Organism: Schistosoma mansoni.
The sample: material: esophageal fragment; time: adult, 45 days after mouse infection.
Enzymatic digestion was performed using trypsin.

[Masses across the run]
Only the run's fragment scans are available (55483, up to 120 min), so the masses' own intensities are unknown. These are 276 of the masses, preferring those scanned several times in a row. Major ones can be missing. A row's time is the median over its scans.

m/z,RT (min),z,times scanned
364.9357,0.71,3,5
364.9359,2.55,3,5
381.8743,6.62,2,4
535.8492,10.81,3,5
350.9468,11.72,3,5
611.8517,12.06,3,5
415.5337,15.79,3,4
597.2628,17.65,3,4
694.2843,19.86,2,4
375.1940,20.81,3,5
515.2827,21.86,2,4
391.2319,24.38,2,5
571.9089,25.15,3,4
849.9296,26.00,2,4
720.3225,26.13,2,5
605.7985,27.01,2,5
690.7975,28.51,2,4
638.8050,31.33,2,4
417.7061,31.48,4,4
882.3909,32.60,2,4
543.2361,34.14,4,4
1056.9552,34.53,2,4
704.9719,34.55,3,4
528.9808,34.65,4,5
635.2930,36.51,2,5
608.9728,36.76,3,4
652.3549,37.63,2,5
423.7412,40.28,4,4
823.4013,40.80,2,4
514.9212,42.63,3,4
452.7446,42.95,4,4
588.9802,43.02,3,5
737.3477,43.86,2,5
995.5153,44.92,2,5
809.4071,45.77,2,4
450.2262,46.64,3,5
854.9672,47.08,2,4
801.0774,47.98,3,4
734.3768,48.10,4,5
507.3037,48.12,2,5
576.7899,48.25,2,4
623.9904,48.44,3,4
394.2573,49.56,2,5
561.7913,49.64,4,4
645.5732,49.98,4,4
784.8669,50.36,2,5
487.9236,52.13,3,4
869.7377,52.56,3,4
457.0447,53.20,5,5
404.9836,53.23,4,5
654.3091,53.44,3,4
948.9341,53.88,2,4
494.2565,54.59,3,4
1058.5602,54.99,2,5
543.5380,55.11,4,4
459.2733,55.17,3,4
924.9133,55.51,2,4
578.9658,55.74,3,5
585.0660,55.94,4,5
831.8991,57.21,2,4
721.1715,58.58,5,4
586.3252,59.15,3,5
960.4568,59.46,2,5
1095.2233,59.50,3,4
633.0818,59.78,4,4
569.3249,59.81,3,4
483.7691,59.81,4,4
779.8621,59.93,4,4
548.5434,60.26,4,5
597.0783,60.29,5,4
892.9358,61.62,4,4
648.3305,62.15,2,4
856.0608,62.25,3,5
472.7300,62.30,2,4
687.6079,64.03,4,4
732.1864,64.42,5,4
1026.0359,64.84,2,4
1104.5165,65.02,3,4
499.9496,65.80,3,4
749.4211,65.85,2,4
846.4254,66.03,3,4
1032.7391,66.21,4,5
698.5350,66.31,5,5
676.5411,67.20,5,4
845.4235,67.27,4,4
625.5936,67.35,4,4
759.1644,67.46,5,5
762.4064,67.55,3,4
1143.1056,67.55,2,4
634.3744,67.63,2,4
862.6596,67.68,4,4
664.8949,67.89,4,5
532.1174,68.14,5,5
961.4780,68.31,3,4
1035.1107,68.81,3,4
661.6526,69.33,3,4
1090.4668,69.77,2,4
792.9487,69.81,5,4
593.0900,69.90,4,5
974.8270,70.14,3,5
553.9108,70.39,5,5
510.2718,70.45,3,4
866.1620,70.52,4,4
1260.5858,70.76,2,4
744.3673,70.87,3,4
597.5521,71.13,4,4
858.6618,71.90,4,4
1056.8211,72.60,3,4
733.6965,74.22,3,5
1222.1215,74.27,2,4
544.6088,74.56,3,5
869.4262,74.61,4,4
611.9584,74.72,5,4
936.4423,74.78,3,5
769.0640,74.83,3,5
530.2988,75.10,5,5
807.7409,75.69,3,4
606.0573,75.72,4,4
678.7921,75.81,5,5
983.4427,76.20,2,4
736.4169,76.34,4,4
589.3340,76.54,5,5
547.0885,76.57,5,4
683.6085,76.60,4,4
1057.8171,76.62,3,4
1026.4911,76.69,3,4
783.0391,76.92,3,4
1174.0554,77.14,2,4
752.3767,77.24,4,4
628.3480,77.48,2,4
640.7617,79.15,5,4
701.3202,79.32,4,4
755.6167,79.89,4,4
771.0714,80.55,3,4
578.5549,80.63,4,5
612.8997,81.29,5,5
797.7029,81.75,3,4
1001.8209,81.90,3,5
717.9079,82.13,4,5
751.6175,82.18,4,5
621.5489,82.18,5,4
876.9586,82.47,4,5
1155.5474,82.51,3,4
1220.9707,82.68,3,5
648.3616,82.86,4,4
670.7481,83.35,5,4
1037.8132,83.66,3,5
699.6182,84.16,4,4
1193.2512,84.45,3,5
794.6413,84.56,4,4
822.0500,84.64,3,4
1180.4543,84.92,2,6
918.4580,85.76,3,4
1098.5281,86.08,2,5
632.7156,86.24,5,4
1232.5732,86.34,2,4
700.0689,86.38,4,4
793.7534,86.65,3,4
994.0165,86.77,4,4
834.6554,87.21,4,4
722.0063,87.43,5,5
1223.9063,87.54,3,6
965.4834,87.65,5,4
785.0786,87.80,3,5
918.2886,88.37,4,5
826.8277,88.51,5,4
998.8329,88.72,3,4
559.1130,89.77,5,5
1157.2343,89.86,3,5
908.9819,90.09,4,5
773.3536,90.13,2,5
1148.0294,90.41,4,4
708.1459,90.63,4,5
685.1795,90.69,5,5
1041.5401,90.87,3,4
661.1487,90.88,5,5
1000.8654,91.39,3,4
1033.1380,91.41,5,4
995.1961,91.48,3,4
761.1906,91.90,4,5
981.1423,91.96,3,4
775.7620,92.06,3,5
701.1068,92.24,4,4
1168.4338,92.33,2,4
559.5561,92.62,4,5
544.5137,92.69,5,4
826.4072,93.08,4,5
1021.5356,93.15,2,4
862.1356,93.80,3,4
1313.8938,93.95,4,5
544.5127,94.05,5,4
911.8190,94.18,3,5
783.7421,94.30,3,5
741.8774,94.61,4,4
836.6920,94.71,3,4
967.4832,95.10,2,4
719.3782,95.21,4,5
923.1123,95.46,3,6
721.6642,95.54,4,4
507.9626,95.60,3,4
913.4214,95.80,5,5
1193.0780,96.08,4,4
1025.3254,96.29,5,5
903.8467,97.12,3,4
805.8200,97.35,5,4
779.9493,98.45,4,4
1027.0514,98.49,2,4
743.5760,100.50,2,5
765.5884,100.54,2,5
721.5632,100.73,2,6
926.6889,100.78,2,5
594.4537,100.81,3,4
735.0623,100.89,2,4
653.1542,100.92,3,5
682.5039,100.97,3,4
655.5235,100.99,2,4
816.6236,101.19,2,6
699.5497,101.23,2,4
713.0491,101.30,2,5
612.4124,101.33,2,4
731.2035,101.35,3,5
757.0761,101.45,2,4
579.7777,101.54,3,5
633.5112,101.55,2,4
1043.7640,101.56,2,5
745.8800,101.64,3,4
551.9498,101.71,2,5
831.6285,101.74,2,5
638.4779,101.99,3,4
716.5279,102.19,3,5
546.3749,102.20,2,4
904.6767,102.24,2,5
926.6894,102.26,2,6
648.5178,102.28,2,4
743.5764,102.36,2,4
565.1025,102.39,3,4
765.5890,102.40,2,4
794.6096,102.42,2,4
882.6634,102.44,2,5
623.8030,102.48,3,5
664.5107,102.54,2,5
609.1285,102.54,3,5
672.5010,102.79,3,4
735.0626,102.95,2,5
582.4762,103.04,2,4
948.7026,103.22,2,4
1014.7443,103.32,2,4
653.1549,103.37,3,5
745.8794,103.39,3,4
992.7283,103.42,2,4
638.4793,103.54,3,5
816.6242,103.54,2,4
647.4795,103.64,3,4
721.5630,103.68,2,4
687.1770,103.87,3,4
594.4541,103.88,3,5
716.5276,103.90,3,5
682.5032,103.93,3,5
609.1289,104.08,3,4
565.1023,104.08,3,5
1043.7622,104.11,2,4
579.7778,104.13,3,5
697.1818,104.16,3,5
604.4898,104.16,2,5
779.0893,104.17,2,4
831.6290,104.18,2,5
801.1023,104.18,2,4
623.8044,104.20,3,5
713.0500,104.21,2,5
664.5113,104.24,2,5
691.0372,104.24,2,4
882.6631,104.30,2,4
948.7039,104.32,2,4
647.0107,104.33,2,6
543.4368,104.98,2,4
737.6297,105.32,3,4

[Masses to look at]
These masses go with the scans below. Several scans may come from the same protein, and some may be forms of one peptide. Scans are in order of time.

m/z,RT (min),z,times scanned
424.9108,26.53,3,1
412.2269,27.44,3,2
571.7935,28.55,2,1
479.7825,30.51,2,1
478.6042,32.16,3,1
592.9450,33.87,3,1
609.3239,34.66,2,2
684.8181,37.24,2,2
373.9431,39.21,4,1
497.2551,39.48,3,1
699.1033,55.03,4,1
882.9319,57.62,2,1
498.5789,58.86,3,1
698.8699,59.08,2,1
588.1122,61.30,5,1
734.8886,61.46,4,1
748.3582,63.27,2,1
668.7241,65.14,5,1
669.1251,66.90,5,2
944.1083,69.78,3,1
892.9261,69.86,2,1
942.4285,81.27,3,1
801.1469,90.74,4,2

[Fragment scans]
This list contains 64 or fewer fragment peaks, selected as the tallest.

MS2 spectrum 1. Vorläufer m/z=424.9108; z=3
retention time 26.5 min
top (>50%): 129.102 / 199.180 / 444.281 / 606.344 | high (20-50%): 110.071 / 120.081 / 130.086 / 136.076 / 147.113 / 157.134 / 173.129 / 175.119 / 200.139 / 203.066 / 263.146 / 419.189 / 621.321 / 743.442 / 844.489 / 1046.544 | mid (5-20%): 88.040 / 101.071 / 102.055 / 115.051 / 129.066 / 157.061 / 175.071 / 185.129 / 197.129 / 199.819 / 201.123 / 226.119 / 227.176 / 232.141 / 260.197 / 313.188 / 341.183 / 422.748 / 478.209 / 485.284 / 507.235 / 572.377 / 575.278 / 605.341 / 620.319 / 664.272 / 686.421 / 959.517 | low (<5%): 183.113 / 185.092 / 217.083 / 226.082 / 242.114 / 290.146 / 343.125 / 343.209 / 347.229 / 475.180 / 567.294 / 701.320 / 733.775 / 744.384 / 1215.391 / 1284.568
Peak annotations:
- imm D, 88.040
- y1-18, 129.102
- y1-17, 130.086
- y1, 147.113
- a2, 199.180
- b2, 227.176
- y2, 260.197
- KPS internal, 313.188
- y3, 347.229
- y8(2+), 422.748
- y4, 444.281
- y5, 572.377
- y6, 686.421
- y7, 743.442
- y8, 844.489
- y9, 959.517
- y10, 1046.544
What it could be:
1. LISDTGNKPSLK | confident
Source protein: Putative ran-binding protein (A0A5K4EA81)

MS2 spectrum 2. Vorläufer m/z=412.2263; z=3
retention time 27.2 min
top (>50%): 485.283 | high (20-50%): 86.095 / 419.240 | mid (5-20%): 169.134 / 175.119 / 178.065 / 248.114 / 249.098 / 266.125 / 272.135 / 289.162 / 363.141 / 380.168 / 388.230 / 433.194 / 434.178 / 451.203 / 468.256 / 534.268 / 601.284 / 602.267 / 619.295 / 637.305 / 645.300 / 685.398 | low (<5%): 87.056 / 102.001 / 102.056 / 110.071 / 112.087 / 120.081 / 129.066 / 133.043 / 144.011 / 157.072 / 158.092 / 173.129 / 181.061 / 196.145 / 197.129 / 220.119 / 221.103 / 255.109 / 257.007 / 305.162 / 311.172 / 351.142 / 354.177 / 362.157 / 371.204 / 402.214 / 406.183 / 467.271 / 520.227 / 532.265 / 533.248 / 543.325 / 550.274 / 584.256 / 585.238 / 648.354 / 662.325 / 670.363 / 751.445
Peak annotations:
- imm L/I, 86.095
- imm N, 87.056
- imm H, 110.071
- imm R-17, 112.087
- y1-17, 158.092
- PV-28 internal, 169.134
- y1, 175.119
- PV internal, 197.129
- b2-18, 248.114
- b2-17, 249.098
- b2, 266.125
- y2-17, 272.135
- y2, 289.162
- PVN internal, 311.172
- b3-18, 362.157
- b3-17, 363.141
- y3-17, 371.204
- b3, 380.168
- y3, 388.230
- b4-18, 433.194
- b4-17, 434.178
- b4, 451.203
- y4-18, 467.271
- y4-17, 468.256
- y4, 485.283
- b5-18, 532.265
- b5-17, 533.248
- b5, 550.274
- b6-18, 619.295
- b6, 637.305
- y6, 685.398
What it could be:
1. QHNAVSIPVNR | confident
Source protein: Major egg antigen (P12812)

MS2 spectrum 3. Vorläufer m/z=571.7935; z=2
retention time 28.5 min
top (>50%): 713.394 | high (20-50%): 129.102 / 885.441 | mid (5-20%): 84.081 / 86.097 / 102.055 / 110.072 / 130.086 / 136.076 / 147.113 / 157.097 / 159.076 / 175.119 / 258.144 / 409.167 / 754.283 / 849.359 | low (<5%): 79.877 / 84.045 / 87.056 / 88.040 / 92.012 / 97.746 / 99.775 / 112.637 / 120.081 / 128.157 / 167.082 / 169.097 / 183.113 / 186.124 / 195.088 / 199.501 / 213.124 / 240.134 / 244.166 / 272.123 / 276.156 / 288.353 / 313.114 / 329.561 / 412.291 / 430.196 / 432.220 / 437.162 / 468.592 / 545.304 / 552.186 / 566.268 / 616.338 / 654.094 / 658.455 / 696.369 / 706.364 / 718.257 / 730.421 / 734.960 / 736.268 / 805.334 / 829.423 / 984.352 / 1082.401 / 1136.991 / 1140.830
Peak annotations:
- imm E-18, 84.045
- imm L/I, 86.097
- imm D, 88.040
- imm E, 102.055
- GV-28 internal, 129.102
- GV internal, 157.097
- b2, 159.076
- PA internal, 169.097
- y1, 175.119
- b3-18, 240.134
- b3, 258.144
- VGD internal, 272.123
- b5, 430.196
- y3, 432.220
- y4, 545.304
- y5, 616.338
- y6-17, 696.369
- y6, 713.394
- y8, 885.441
What it could be:
1. TGVGDPAIQER | confident
Source protein: Saposin containing protein (G4LVS4)

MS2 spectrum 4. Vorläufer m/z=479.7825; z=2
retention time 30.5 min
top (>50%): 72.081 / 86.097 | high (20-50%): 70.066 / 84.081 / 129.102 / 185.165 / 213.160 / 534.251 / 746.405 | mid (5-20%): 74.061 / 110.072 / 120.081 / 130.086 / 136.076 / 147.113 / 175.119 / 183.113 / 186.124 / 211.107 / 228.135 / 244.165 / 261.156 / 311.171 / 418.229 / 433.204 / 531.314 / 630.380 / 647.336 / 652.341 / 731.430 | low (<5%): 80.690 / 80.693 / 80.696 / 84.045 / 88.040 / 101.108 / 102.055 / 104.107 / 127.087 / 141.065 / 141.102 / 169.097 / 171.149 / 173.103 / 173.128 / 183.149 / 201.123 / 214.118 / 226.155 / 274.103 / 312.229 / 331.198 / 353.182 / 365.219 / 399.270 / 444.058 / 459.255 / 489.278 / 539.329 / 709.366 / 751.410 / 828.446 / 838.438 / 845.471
Peak annotations:
- imm P, 70.066
- imm V, 72.081
- imm T, 74.061
- imm K-17, 84.081
- imm L/I, 86.097
- imm K, 101.108
- y1-18, 129.102
- y1-17, 130.086
- y1, 147.113
- TV-28 internal, 173.128
- TV-18 internal, 183.113
- VI-28 internal, 185.165
- TV internal, 201.123
- b2-17, 211.107
- VI internal, 213.160
- y2-18, 226.155
- b2, 228.135
- y2, 244.165
- b3-18, 311.171
- y3, 331.198
- y4, 418.229
- y5, 531.314
- y6, 630.380
- y7, 731.430
- y8-17, 828.446
- y8, 845.471
What it could be:
1. LNTVISSPK | confident
Source protein: Putative ran-binding protein (A0A5K4EA81)
Apparently also in the isolation window: NVVVGESVYGEKR [z=3] - y1 175.119, b2 214.118, y4 489.278, y5 652.341, y6 751.410, y7 838.438

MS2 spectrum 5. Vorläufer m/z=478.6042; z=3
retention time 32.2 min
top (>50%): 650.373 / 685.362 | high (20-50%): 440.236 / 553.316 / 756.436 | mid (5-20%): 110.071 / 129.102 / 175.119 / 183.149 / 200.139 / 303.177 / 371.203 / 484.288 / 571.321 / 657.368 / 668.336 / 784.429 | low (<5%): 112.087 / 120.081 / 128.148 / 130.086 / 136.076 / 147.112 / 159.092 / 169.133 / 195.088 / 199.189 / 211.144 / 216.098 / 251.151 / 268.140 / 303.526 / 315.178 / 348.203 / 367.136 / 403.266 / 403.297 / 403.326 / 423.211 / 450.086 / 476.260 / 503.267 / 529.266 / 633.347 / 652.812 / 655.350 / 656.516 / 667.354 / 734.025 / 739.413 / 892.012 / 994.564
Peak annotations:
- imm H, 110.071
- imm R-17, 112.087
- b2-17(2+), 120.081
- y1, 175.119
- PL-28 internal, 183.149
- HG internal, 195.088
- PL internal, 211.144
- LH internal, 251.151
- y3, 303.177
- PLH internal, 348.203
- b3, 371.203
- y4-17, 423.211
- y4, 440.236
- PLHGA internal, 476.260
- b4, 484.288
- y5, 553.316
- b5, 571.321
- y6-17, 633.347
- y6, 650.373
- a6, 657.368
- b6-18, 667.354
- b6-17, 668.336
- b6, 685.362
- a7, 756.436
- b7, 784.429
- b9, 994.564
What it could be:
1. RVDISNVPLHGAR | confident
Source protein: Putative sj-Ts1 (G4VLL6)

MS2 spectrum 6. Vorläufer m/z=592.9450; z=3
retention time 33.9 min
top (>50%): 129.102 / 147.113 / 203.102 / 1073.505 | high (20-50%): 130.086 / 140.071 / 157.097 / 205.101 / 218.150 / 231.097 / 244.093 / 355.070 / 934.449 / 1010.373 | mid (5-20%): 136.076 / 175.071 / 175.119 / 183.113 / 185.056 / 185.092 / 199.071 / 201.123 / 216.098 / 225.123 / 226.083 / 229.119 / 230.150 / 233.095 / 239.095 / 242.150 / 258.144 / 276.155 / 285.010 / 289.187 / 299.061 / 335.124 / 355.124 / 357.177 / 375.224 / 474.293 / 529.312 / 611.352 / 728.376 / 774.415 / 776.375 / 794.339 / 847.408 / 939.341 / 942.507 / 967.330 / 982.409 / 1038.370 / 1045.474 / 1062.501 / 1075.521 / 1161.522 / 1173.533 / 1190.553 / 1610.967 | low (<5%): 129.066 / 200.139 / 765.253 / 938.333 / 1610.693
Peak annotations:
- y1-18, 129.102
- y1-17, 130.086
- imm Y, 136.076
- y1, 147.113
- a2, 203.102
- b2, 231.097
- y2-18, 258.144
- y2, 276.155
- NEL internal, 357.177
- y3, 375.224
- y4, 474.293
- y5, 611.352
- y6, 774.415
- y7, 934.449
- y8-17, 1045.474
- y8, 1062.501
- y9-17, 1173.533
- y9, 1190.553
What it could be:
1. TENELQQC(cam)YHVVEK | confident
Source protein: Saposin containing protein (G4LVS4)
Apparently also in the isolation window: TMLGATKPEASC(cam)PGSIR [z=3] - y1 175.119, b2 233.095, y5 529.312, y7 776.375, y8 847.408, y10 1073.505

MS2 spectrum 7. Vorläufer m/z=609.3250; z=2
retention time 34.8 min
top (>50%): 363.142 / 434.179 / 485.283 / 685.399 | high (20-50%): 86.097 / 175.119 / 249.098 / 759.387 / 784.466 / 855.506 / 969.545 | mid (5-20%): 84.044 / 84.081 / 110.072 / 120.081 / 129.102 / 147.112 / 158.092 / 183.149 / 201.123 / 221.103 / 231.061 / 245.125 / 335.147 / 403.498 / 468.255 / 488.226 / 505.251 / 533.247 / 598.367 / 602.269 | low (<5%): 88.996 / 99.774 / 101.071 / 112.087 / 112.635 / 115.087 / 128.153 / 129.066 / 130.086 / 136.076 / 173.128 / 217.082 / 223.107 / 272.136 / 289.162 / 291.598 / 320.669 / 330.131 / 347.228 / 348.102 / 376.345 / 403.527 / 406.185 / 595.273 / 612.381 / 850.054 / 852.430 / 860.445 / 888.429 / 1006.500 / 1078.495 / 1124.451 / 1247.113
Compared with scan 2, this peptide measures about 17.02 Da lighter. Recurring here: scan 2's y1, y2, y4 and y6. Moved by the same mass: that scan's b2 to 249.098, b3 to 363.142, b4 to 434.179, b5 to 533.247.
Peak annotations:
- a1, 84.044
- imm L/I, 86.097
- imm Q, 101.071
- imm H, 110.072
- imm R-17, 112.087
- y1-17, 158.092
- SI-28 internal, 173.128
- y1, 175.119
- SI internal, 201.123
- a2, 221.103
- b2, 249.098
- y2-17, 272.136
- y2, 289.162
- a3, 335.147
- b3, 363.142
- a4, 406.185
- b4, 434.179
- y4-17, 468.255
- y4, 485.283
- a5, 505.251
- b5, 533.247
- y5, 598.367
- b6-18, 602.269
- y6, 685.399
- y7, 784.466
- y8, 855.506
- y9, 969.545
What it could be:
1. (pyro)-QHNAVSIPVNR | confident
Source protein: Major egg antigen (P12812)

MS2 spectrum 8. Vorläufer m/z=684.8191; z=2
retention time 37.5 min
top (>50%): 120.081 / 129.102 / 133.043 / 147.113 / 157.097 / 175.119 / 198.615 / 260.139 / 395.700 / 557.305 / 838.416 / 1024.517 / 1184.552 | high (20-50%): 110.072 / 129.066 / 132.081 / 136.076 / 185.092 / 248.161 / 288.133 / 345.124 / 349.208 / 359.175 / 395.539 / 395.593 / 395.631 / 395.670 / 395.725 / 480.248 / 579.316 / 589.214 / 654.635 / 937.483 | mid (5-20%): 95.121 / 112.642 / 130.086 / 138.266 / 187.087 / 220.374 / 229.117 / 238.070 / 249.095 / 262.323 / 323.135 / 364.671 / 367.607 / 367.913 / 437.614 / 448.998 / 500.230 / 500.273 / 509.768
Peak annotations:
- y1-18, 129.102
- y1-17, 130.086
- imm C(cam), 133.043
- y1, 147.113
- a2, 157.097
- b2, 185.092
- y2, 248.161
- b3, 345.124
- y3, 349.208
- VC(cam)V internal, 359.175
- y4, 480.248
- y5, 579.316
- y7, 838.416
- y8, 937.483
- y9, 1024.517
- y10, 1184.552
What it could be:
1. SPC(cam)SVC(cam)VVMTTK | confident
Source protein: Saposin containing protein (G4LVS4)

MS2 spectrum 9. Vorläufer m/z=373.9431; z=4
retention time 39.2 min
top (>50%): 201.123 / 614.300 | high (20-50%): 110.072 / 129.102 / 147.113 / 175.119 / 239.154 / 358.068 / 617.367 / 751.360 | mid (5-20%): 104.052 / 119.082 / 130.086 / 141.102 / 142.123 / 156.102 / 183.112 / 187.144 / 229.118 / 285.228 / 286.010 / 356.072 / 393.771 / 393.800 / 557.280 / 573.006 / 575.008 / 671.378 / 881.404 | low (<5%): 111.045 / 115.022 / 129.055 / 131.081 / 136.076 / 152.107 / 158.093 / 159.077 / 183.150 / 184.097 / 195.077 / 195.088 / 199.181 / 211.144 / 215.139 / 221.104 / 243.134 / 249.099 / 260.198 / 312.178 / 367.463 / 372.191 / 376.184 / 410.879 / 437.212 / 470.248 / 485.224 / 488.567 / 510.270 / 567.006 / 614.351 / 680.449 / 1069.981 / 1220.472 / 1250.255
Peak annotations:
- imm H, 110.072
- TG-28 internal, 131.081
- y1-17, 158.093
- TG internal, 159.077
- y1, 175.119
- LT-28 internal, 187.144
- HG internal, 195.088
- a2, 201.123
- LT internal, 215.139
- b2, 229.118
- LE internal, 243.134
- y2, 312.178
- y7(2+), 376.184
- GLEH internal, 437.212
- y4, 470.248
- y5, 557.280
- y6, 614.300
- y7, 751.360
What it could be:
1. DLLTGLEHGSGTHR | confident
Source protein: a variant or close relative of Major egg antigen (P12812)

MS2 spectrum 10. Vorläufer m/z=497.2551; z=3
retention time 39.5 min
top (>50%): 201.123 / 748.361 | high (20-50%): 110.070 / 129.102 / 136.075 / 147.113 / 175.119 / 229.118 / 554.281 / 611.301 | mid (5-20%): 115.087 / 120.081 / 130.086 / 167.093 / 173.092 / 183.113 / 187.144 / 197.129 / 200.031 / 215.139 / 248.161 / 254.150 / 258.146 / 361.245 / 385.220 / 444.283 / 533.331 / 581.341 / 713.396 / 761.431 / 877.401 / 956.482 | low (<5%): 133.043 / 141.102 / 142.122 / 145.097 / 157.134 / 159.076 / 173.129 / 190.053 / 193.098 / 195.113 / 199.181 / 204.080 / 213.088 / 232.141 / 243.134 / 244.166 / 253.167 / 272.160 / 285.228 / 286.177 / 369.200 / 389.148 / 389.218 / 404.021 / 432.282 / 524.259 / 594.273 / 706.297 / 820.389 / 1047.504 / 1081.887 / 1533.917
Peak annotations:
- imm H, 110.070
- TG internal, 159.076
- y1, 175.119
- LT-28 internal, 187.144
- LT-18 internal, 197.129
- a2, 201.123
- LT internal, 215.139
- b2, 229.118
- LE internal, 243.134
- LTG-18 internal, 254.150
- LTG internal, 272.160
- y2, 369.200
- y10(2+), 524.259
- y5, 554.281
- y6-17, 594.273
- y6, 611.301
- y7, 748.361
- y8, 877.401
- y10, 1047.504
What it could be:
1. DLLTGLEHGGGAH(cam)R | leaning
Source protein: Major egg antigen (P12812), if the peptide is right

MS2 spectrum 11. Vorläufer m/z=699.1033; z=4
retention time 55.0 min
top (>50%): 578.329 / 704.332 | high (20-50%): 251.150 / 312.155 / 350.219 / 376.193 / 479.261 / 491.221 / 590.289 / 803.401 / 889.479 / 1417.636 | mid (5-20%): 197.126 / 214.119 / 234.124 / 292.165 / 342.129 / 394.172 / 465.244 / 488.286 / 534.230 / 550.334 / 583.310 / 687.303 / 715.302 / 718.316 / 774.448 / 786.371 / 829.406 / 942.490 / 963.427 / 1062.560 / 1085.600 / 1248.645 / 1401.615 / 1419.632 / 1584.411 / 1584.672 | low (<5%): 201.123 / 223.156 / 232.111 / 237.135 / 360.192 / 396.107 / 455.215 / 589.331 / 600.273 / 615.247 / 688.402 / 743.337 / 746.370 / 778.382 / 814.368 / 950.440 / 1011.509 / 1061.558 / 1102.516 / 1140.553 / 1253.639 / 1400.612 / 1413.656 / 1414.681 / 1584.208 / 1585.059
Peak annotations:
- VN internal, 214.119
- a2, 223.156
- HV internal, 237.135
- b2, 251.150
- YK internal, 292.165
- PVD internal, 312.155
- PED internal, 342.129
- b3, 350.219
- PVY internal, 360.192
- y3, 376.193
- PEDL internal, 455.215
- HVEV internal, 465.244
- b4, 479.261
- PVYK internal, 488.286
- y4, 491.221
- a5, 550.334
- b5, 578.329
- y5, 590.289
- PEDLC(cam) internal, 615.247
- y6-17, 687.303
- y6, 704.332
- b7, 774.448
- y7-17, 786.371
- y7, 803.401
- b8, 889.479
- y8, 963.427
- b10, 1085.600
- y12-17, 1400.612
- y12-17 M+1, 1401.615
- y12, 1417.636
What it could be:
1. LHVEVPVDPVYKPEDLC(cam)VNVDSNR | confident
Source protein: a variant or close relative of Major egg antigen (P12812)

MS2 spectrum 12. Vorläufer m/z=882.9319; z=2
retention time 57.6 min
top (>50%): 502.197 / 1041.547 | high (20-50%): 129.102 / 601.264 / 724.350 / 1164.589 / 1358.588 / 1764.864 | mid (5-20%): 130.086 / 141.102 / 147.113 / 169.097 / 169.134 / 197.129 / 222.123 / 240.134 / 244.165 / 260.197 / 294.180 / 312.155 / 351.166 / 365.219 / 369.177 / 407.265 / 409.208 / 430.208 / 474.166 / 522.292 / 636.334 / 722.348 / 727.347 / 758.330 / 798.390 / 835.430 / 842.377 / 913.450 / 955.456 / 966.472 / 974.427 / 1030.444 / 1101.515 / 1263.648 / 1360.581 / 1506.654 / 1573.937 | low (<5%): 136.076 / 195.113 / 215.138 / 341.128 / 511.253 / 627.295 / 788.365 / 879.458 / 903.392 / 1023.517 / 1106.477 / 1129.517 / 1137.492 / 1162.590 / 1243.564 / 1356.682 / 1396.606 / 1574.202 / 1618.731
Peak annotations:
- y1-18, 129.102
- y1-17, 130.086
- y1, 147.113
- GS(-h2o)L-18 internal, 222.123
- GS(-h2o)L internal, 240.134
- y2, 260.197
- DVP internal, 312.155
- y3, 407.265
- b5, 502.197
- y4, 522.292
- b6, 601.264
- y5, 636.334
- y8, 879.458
- b11, 1030.444
- b12, 1129.517
- y11, 1164.589
- b13, 1243.564
- y12, 1263.648
- b14, 1358.588
- b16, 1618.731
What it could be:
1. M(ox)GS(-h2o)LDVPSTGSVNDFLK | tentative
2. M(ox)GSLD(-h2o)VPSTGSVNDFLK | doubtful
Too few site-determining ions to place the modification firmly.
Source protein: Major egg antigen (P12812)

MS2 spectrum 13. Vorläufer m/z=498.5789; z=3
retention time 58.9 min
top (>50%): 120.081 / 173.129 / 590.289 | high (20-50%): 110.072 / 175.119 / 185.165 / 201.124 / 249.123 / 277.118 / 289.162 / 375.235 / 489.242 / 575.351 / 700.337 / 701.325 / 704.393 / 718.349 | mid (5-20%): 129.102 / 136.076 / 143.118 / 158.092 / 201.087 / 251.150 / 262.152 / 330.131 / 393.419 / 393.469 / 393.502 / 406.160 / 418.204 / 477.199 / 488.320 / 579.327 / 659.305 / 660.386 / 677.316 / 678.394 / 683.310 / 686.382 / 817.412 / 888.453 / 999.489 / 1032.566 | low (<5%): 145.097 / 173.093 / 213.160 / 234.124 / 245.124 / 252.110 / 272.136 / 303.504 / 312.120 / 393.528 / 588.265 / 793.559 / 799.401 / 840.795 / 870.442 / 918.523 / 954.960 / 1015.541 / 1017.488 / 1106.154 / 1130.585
Peak annotations:
- imm F, 120.081
- TA-28 internal, 145.097
- y1-17, 158.092
- TA internal, 173.093
- a2, 173.129
- y1, 175.119
- EA internal, 201.087
- b2, 201.124
- y4(2+), 245.124
- FE-28 internal, 249.123
- y2-17, 272.136
- FE internal, 277.118
- y2, 289.162
- EEA-18 internal, 312.120
- EEA internal, 330.131
- FEE internal, 406.160
- y3, 418.204
- FEEA internal, 477.199
- y4, 489.242
- b5-18, 588.265
- y5, 590.289
- b6-18, 659.305
- b6, 677.316
- y6-18, 700.337
- y6-17, 701.325
- y6, 718.349
- y7-18, 799.401
- y7, 817.412
- y8-18, 870.442
- y8, 888.453
- y9-18, 999.489
- y9, 1017.488
What it could be:
1. SLFEEAVQTAENR | confident
Source protein: Putative ran-binding protein (A0A5K4EA81)
Apparently also in the isolation window: VILHNTLESLLSR [z=3] - b2 213.160, y2 262.152, y3 375.235, y4 488.320, y5 575.351, b6 678.394, y6 704.393, y8 918.523, y9 1032.566

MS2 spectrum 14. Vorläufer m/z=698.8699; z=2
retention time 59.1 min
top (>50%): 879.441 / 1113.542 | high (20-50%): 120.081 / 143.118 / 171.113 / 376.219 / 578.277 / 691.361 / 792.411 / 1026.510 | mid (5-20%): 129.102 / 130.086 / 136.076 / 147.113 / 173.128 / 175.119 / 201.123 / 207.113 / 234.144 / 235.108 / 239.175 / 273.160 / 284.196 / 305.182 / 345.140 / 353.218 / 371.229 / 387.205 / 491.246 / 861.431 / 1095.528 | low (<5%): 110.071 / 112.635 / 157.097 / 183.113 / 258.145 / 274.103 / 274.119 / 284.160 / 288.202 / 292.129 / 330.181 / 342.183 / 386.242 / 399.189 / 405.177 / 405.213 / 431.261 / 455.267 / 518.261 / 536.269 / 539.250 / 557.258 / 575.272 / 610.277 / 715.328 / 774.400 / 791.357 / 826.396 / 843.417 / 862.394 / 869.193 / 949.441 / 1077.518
Peak annotations:
- imm F, 120.081
- y1-18, 129.102
- y1-17, 130.086
- a2, 143.118
- y1, 147.113
- b2, 171.113
- IS-28 internal, 173.128
- IS-18 internal, 183.113
- IS internal, 201.123
- SF-28 internal, 207.113
- y2, 234.144
- SF internal, 235.108
- SDA internal, 274.103
- b3, 284.196
- y3, 305.182
- SDAA internal, 345.140
- b4-18, 353.218
- b4, 371.229
- y4, 376.219
- y5, 491.246
- y6, 578.277
- y7, 691.361
- y8-18, 774.400
- y8, 792.411
- y9-18, 861.431
- y9, 879.441
- y10, 1026.510
- y11-18, 1095.528
- y11, 1113.542
What it could be:
1. GLISFSTLSDAASK | confident
Source protein: Putative ran-binding protein (A0A5K4EA81)

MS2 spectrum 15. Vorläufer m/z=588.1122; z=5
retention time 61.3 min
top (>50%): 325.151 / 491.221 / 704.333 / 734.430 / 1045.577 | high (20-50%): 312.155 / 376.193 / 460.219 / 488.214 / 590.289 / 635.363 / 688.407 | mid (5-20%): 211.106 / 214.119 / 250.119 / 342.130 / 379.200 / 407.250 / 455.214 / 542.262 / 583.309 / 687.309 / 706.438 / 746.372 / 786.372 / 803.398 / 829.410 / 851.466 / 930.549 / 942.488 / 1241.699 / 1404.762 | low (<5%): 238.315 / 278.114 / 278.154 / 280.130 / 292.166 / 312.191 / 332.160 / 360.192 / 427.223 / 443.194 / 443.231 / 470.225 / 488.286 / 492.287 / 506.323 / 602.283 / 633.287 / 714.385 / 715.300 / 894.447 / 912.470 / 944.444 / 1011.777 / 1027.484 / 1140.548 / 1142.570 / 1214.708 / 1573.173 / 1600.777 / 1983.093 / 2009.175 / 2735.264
Peak annotations:
- VN internal, 214.119
- YK internal, 292.166
- PVD internal, 312.155
- PED internal, 342.130
- PVY internal, 360.192
- y3, 376.193
- b3, 407.250
- PEDL internal, 455.214
- KPED internal, 470.225
- PVYK internal, 488.286
- y4, 491.221
- b4, 506.323
- y5, 590.289
- PEDLF internal, 602.283
- b5, 635.363
- y6-17, 687.309
- y6, 704.333
- a6, 706.438
- PVYKPE internal, 714.385
- b6, 734.430
- y7-17, 786.372
- y7, 803.398
- b8, 930.549
- b9, 1045.577
- b11, 1241.699
- b12, 1404.762
What it could be:
1. RLHVEVPVDPVYKPEDLFVNVDSNR | confident
Source protein: a variant or close relative of Major egg antigen (P12812)

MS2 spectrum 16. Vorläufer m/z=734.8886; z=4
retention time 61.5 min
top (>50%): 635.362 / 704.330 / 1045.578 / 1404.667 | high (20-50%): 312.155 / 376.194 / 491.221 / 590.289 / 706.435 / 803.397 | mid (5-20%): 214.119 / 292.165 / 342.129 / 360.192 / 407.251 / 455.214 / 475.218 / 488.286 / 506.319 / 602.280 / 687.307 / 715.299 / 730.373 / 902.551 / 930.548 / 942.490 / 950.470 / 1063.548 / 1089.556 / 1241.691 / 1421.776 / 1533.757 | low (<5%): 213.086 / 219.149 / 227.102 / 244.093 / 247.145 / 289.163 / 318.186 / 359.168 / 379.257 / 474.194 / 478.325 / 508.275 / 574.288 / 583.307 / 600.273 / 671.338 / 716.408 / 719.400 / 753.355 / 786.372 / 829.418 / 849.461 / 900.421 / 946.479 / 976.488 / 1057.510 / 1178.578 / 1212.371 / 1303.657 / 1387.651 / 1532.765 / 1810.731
The same neutral mass as scan 15, at another charge and at about the same time. Shared peaks include scan 15's b8, b9, b11, y3, y4, y5, y6 and y7.
Peak annotations:
- DP internal, 213.086
- VN internal, 214.119
- FV-28 internal, 219.149
- PE internal, 227.102
- FV internal, 247.145
- y2, 289.163
- YK internal, 292.165
- PVD internal, 312.155
- b5(2+), 318.186
- PED internal, 342.129
- y3-17, 359.168
- PVY internal, 360.192
- y3, 376.194
- a3, 379.257
- b3, 407.251
- PEDL internal, 455.214
- y4-17, 474.194
- DPVY internal, 475.218
- a4, 478.325
- PVYK internal, 488.286
- y4, 491.221
- b4, 506.319
- PVDPV internal, 508.275
- y5, 590.289
- PEDLF internal, 602.280
- b5, 635.362
- PVDPVY internal, 671.338
- y6-17, 687.307
- y6, 704.330
- y7-17, 786.372
- y7, 803.397
- a8, 902.551
- b8, 930.548
- y16(2+), 946.479
- y8, 950.470
- b9, 1045.578
- y9, 1063.548
- y10, 1178.578
- b11, 1241.691
- y12-17, 1387.651
- y12, 1404.667
- y13, 1532.765
- y13 M+1, 1533.757
What it could be:
1. RLHVEVPVDPVYKPEDLFVNVDSNR | confident
Source protein: a variant or close relative of Major egg antigen (P12812)

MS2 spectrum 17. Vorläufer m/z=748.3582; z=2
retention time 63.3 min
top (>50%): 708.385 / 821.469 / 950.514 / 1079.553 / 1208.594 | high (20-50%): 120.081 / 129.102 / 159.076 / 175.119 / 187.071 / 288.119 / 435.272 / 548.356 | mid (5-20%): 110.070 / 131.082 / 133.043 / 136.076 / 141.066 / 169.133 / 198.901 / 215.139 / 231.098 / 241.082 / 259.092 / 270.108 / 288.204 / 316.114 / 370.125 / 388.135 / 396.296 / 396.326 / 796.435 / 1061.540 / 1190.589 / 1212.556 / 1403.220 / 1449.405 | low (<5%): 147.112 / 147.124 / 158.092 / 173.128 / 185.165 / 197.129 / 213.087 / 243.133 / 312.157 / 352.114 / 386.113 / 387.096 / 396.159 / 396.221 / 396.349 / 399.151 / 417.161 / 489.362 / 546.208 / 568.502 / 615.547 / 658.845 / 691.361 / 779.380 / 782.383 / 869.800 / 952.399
Peak annotations:
- imm F, 120.081
- a2, 131.082
- imm C(cam), 133.043
- b2-18, 141.066
- y1-17, 158.092
- b2, 159.076
- y1, 175.119
- GE internal, 187.071
- EL-28 internal, 215.139
- EE-28 internal, 231.098
- EE-18 internal, 241.082
- EL internal, 243.133
- EE internal, 259.092
- b3-18, 270.108
- b3, 288.119
- y2, 288.204
- GEE internal, 316.114
- EEE-18 internal, 370.125
- EEE internal, 388.135
- b4-18, 399.151
- b4, 417.161
- y3, 435.272
- b5, 546.208
- y4, 548.356
- y5-17, 691.361
- y5, 708.385
- y6, 821.469
- y7, 950.514
- y8-18, 1061.540
- y8, 1079.553
- y9-18, 1190.589
- y9, 1208.594
What it could be:
1. TGEEEELC(cam)IFLR | confident
Source protein: Putative ran-binding protein (A0A5K4EA81)

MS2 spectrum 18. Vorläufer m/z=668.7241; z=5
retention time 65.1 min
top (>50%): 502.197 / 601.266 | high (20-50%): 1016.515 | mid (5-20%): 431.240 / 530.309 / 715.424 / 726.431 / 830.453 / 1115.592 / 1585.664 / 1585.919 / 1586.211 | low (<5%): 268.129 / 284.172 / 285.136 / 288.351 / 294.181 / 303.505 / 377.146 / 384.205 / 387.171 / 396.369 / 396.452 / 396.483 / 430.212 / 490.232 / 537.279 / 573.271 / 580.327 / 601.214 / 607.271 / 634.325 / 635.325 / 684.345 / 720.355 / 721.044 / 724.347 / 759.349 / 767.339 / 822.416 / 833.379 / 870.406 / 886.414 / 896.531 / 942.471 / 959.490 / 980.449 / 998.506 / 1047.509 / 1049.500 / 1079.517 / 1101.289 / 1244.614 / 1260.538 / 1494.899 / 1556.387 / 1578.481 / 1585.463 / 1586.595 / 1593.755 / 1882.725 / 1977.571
Peak annotations:
- HF internal, 285.136
- y2, 294.181
- NDF internal, 377.146
- VHF internal, 384.205
- b4, 387.171
- y3, 431.240
- NDFL internal, 490.232
- b5, 502.197
- y4, 530.309
- a6, 573.271
- b6, 601.266
- y6, 715.424
- b8-18, 767.339
- y7, 830.453
- y8-17, 942.471
- y8, 959.490
- y9-18, 998.506
- y9, 1016.515
- y10, 1115.592
- y14, 1593.755
What it could be:
1. M(ox)GS(-h2o)LDVPSTGSVNDFLKDAYEVGEDGKVHFK | doubtful
2. M(ox)GSLD(-h2o)VPSTGSVNDFLKDAYEVGEDGKVHFK | doubtful
Too few site-determining ions to place the modification firmly.
Source protein: Major egg antigen (P12812), if the peptide is right

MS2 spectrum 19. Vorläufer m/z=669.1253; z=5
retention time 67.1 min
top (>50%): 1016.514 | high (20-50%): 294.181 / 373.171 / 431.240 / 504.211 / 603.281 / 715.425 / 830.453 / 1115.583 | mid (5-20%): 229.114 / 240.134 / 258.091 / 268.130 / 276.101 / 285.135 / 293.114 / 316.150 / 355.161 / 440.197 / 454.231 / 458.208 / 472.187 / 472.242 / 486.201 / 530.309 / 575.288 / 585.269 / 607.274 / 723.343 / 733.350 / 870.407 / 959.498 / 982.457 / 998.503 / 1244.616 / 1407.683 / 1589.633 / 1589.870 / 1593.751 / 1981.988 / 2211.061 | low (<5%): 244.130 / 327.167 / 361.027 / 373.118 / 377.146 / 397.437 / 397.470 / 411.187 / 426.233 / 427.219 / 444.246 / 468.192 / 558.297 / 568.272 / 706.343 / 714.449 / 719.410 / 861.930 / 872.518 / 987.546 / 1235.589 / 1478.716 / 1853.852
Peak annotations:
- KD internal, 244.130
- b3-18, 258.091
- b3, 276.101
- HF internal, 285.135
- YE internal, 293.114
- y2, 294.181
- SLD internal, 316.150
- GSLD internal, 373.171
- NDF internal, 377.146
- y3, 431.240
- b5-18, 486.201
- b5, 504.211
- y4, 530.309
- y10(2+), 558.297
- a6, 575.288
- b6-18, 585.269
- b6, 603.281
- y6, 715.425
- y7, 830.453
- b9-18, 870.407
- y8, 959.498
- y9-18, 998.503
- y9, 1016.514
- y10, 1115.583
- y11, 1244.616
- y12, 1407.683
- y13, 1478.716
- y14, 1593.751
- y17, 1981.988
- y19, 2211.061
What it could be:
1. MGSLDVPSTGSVNDFLKDAYEVGEDGKVHFK | confident
Source protein: Major egg antigen (P12812)

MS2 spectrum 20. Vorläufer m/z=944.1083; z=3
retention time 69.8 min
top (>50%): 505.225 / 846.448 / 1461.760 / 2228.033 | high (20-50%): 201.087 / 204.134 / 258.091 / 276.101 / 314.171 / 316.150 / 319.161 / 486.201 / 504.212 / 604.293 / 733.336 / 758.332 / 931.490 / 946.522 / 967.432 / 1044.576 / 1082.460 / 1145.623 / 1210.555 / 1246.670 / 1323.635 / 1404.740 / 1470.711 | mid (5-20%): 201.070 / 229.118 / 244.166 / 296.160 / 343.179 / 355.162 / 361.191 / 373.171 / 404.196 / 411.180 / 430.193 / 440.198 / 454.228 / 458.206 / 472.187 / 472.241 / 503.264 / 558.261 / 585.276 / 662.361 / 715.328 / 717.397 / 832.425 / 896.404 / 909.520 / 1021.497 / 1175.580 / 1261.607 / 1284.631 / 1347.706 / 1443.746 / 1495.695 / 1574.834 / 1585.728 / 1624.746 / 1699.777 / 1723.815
Against scan 19, the neutral mass is about 511.29 Da lighter. The peaks in common include that scan's b3 and b5. Shifted by that mass: that scan's y6 to 204.134 (y2 here), y7 to 319.161 (y3 here), y9 to 505.225 (y5 here), y10 to 604.293 (y6 here), y11 to 733.336 (y7 here).
Peak annotations:
- y2, 204.134
- LD internal, 229.118
- b3-18, 258.091
- b3, 276.101
- SLD internal, 316.150
- y3, 319.161
- GSLD internal, 373.171
- y4-18, 430.193
- b5-18, 486.201
- b5, 504.212
- y5, 505.225
- b6-18, 585.276
- y6, 604.293
- y7-18, 715.328
- y7, 733.336
- y8, 896.404
- y9, 967.432
- y10, 1082.460
- y11, 1210.555
- y12, 1323.635
- y13, 1470.711
- y14, 1585.728
- y15, 1699.777
- y21, 2228.033
What it could be:
1. MGSLDVPSTGSVNDFLKDAYEVGEDGK | confident
Source protein: Major egg antigen (P12812)

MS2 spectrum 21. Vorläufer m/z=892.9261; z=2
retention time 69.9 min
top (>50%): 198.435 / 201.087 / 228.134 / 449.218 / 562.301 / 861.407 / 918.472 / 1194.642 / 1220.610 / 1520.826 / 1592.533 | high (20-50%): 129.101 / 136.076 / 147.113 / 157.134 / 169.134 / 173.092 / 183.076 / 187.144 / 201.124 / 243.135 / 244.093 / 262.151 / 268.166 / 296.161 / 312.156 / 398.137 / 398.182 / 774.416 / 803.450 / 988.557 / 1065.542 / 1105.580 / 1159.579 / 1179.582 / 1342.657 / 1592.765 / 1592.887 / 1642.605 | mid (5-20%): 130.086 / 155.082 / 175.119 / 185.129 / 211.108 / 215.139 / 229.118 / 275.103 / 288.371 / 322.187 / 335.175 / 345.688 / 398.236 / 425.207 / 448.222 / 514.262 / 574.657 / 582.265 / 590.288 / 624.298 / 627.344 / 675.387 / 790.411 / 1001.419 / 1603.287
Peak annotations:
- y1-18, 129.101
- y1-17, 130.086
- imm Y, 136.076
- y1, 147.113
- a2, 173.092
- b2-18, 183.076
- b2, 201.087
- b3-18, 296.161
- y3, 335.175
- b4-18, 425.207
- y4, 449.218
- y5, 562.301
- y6, 675.387
- y7, 803.450
- y8, 918.472
- y9, 1065.542
- y10, 1179.582
- y11, 1342.657
What it could be:
1. EAIEYNFDQIINGMK | confident
Source protein: Saposin containing protein (G4LVS4)

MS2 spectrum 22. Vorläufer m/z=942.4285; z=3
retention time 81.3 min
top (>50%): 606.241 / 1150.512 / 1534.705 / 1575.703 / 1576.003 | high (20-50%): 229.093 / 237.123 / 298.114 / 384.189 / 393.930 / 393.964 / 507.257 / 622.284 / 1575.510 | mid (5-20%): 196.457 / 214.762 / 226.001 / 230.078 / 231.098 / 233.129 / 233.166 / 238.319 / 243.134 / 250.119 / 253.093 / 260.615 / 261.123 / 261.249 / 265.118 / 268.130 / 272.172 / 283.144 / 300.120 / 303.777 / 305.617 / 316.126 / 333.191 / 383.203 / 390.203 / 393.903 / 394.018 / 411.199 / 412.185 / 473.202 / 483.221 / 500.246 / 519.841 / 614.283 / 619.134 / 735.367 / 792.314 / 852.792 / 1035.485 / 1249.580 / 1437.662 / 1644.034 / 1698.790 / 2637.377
Peak annotations:
- b2, 229.093
- b3-18, 298.114
- b3, 316.126
- y2, 333.191
- b4-18, 411.199
- b4-17, 412.185
- b5-17, 483.221
- b5, 500.246
- y4, 507.257
- PYTED internal, 606.241
- y5, 622.284
- y6, 735.367
- PYTEDW internal, 792.314
- y8, 1035.485
- y9, 1150.512
- y10, 1249.580
- y12, 1437.662
- y13, 1534.705
What it could be:
1. (cam)-GNSIAPYTEDWPSTVDNWIDSSWK | leaning
Source protein: Major egg antigen (P12812), if the peptide is right

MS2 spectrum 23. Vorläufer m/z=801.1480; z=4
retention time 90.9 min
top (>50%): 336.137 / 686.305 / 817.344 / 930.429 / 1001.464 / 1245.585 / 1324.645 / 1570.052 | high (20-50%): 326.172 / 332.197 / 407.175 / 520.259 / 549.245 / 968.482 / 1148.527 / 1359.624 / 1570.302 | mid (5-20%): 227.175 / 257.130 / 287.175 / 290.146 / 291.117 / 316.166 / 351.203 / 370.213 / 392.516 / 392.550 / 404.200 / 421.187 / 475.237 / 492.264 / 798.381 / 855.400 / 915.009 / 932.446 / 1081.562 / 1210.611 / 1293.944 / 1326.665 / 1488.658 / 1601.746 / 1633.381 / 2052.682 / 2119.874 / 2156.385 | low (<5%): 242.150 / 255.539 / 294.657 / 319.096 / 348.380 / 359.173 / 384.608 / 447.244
Peak annotations:
- LL internal, 227.175
- y2, 290.146
- PFA internal, 316.166
- PLD internal, 326.172
- FAL internal, 332.197
- b3, 336.137
- NPF internal, 359.173
- b4, 407.175
- y3, 421.187
- a5, 492.264
- b5, 520.259
- y4, 549.245
- y5, 686.305
- y6, 817.344
- y7, 930.429
- y8, 1001.464
- y9, 1148.527
- y10, 1245.585
- y11, 1359.624
- y12, 1488.658
- y13, 1601.746
What it could be:
1. GMFALLPLDTFSHGILENPFALMHQMDR | confident
Source protein: a variant or close relative of Major egg antigen (P12812)

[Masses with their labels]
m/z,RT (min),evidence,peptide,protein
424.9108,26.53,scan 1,LISDTGNKPSLK,Putative ran-binding protein (A0A5K4EA81)
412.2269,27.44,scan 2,QHNAVSIPVNR,Major egg antigen (P12812)
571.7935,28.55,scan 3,TGVGDPAIQER,Saposin containing protein (G4LVS4)
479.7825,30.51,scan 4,LNTVISSPK,Putative ran-binding protein (A0A5K4EA81)
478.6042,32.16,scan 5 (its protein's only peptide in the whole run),RVDISNVPLHGAR,Putative sj-Ts1 (G4VLL6) (rests on one peptide)
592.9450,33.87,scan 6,TENELQQC(cam)YHVVEK,Saposin containing protein (G4LVS4)
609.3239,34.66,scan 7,(pyro)-QHNAVSIPVNR,Major egg antigen (P12812)
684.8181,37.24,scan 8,SPC(cam)SVC(cam)VVMTTK,Saposin containing protein (G4LVS4)
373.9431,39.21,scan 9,DLLTGLEHGSGTHR,a variant or close relative of Major egg antigen (P12812)
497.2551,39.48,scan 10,DLLTGLEHGGGAH(cam)R (uncertain),"Major egg antigen (P12812), if the peptide is right"
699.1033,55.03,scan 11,LHVEVPVDPVYKPEDLC(cam)VNVDSNR,a variant or close relative of Major egg antigen (P12812)
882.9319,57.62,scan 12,M(ox)GS(-h2o)LDVPSTGSVNDFLK (site uncertain),Major egg antigen (P12812)
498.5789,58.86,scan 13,SLFEEAVQTAENR,Putative ran-binding protein (A0A5K4EA81)
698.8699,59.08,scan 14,GLISFSTLSDAASK,Putative ran-binding protein (A0A5K4EA81)
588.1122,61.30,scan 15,RLHVEVPVDPVYKPEDLFVNVDSNR,a variant or close relative of Major egg antigen (P12812)
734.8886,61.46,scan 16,RLHVEVPVDPVYKPEDLFVNVDSNR,a variant or close relative of Major egg antigen (P12812)
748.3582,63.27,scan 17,TGEEEELC(cam)IFLR,Putative ran-binding protein (A0A5K4EA81)
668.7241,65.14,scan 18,M(ox)GS(-h2o)LDVPSTGSVNDFLKDAYEVGEDGKVHFK (only a guess),"Major egg antigen (P12812), if the peptide is right"
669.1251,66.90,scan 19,MGSLDVPSTGSVNDFLKDAYEVGEDGKVHFK,Major egg antigen (P12812)
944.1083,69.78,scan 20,MGSLDVPSTGSVNDFLKDAYEVGEDGK,Major egg antigen (P12812)
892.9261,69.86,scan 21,EAIEYNFDQIINGMK,Saposin containing protein (G4LVS4)
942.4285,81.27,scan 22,(cam)-GNSIAPYTEDWPSTVDNWIDSSWK (uncertain),"Major egg antigen (P12812), if the peptide is right"
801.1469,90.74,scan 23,GMFALLPLDTFSHGILENPFALMHQMDR,a variant or close relative of Major egg antigen (P12812)

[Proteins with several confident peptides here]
- Scans 1, 4, 13, 14 and 17: 5 peptides of Putative ran-binding protein (A0A5K4EA81). These scans cover residues 1381-1389, 1552-1563, 1976-1988, 2130-2143 and 2204-2215 of its 2337 residues.
- Scans 2, 7, 9, 11, 12, 15, 16, 19, 20 and 23: 8 peptides of Major egg antigen (P12812) or of its close relatives. Scans 10, 18 and 22 may belong here too.
- Scans 3, 6, 8 and 21: 4 peptides of Saposin containing protein (G4LVS4). These scans cover residues 270-280, 302-316, 649-660 and 683-696 of its 927 residues.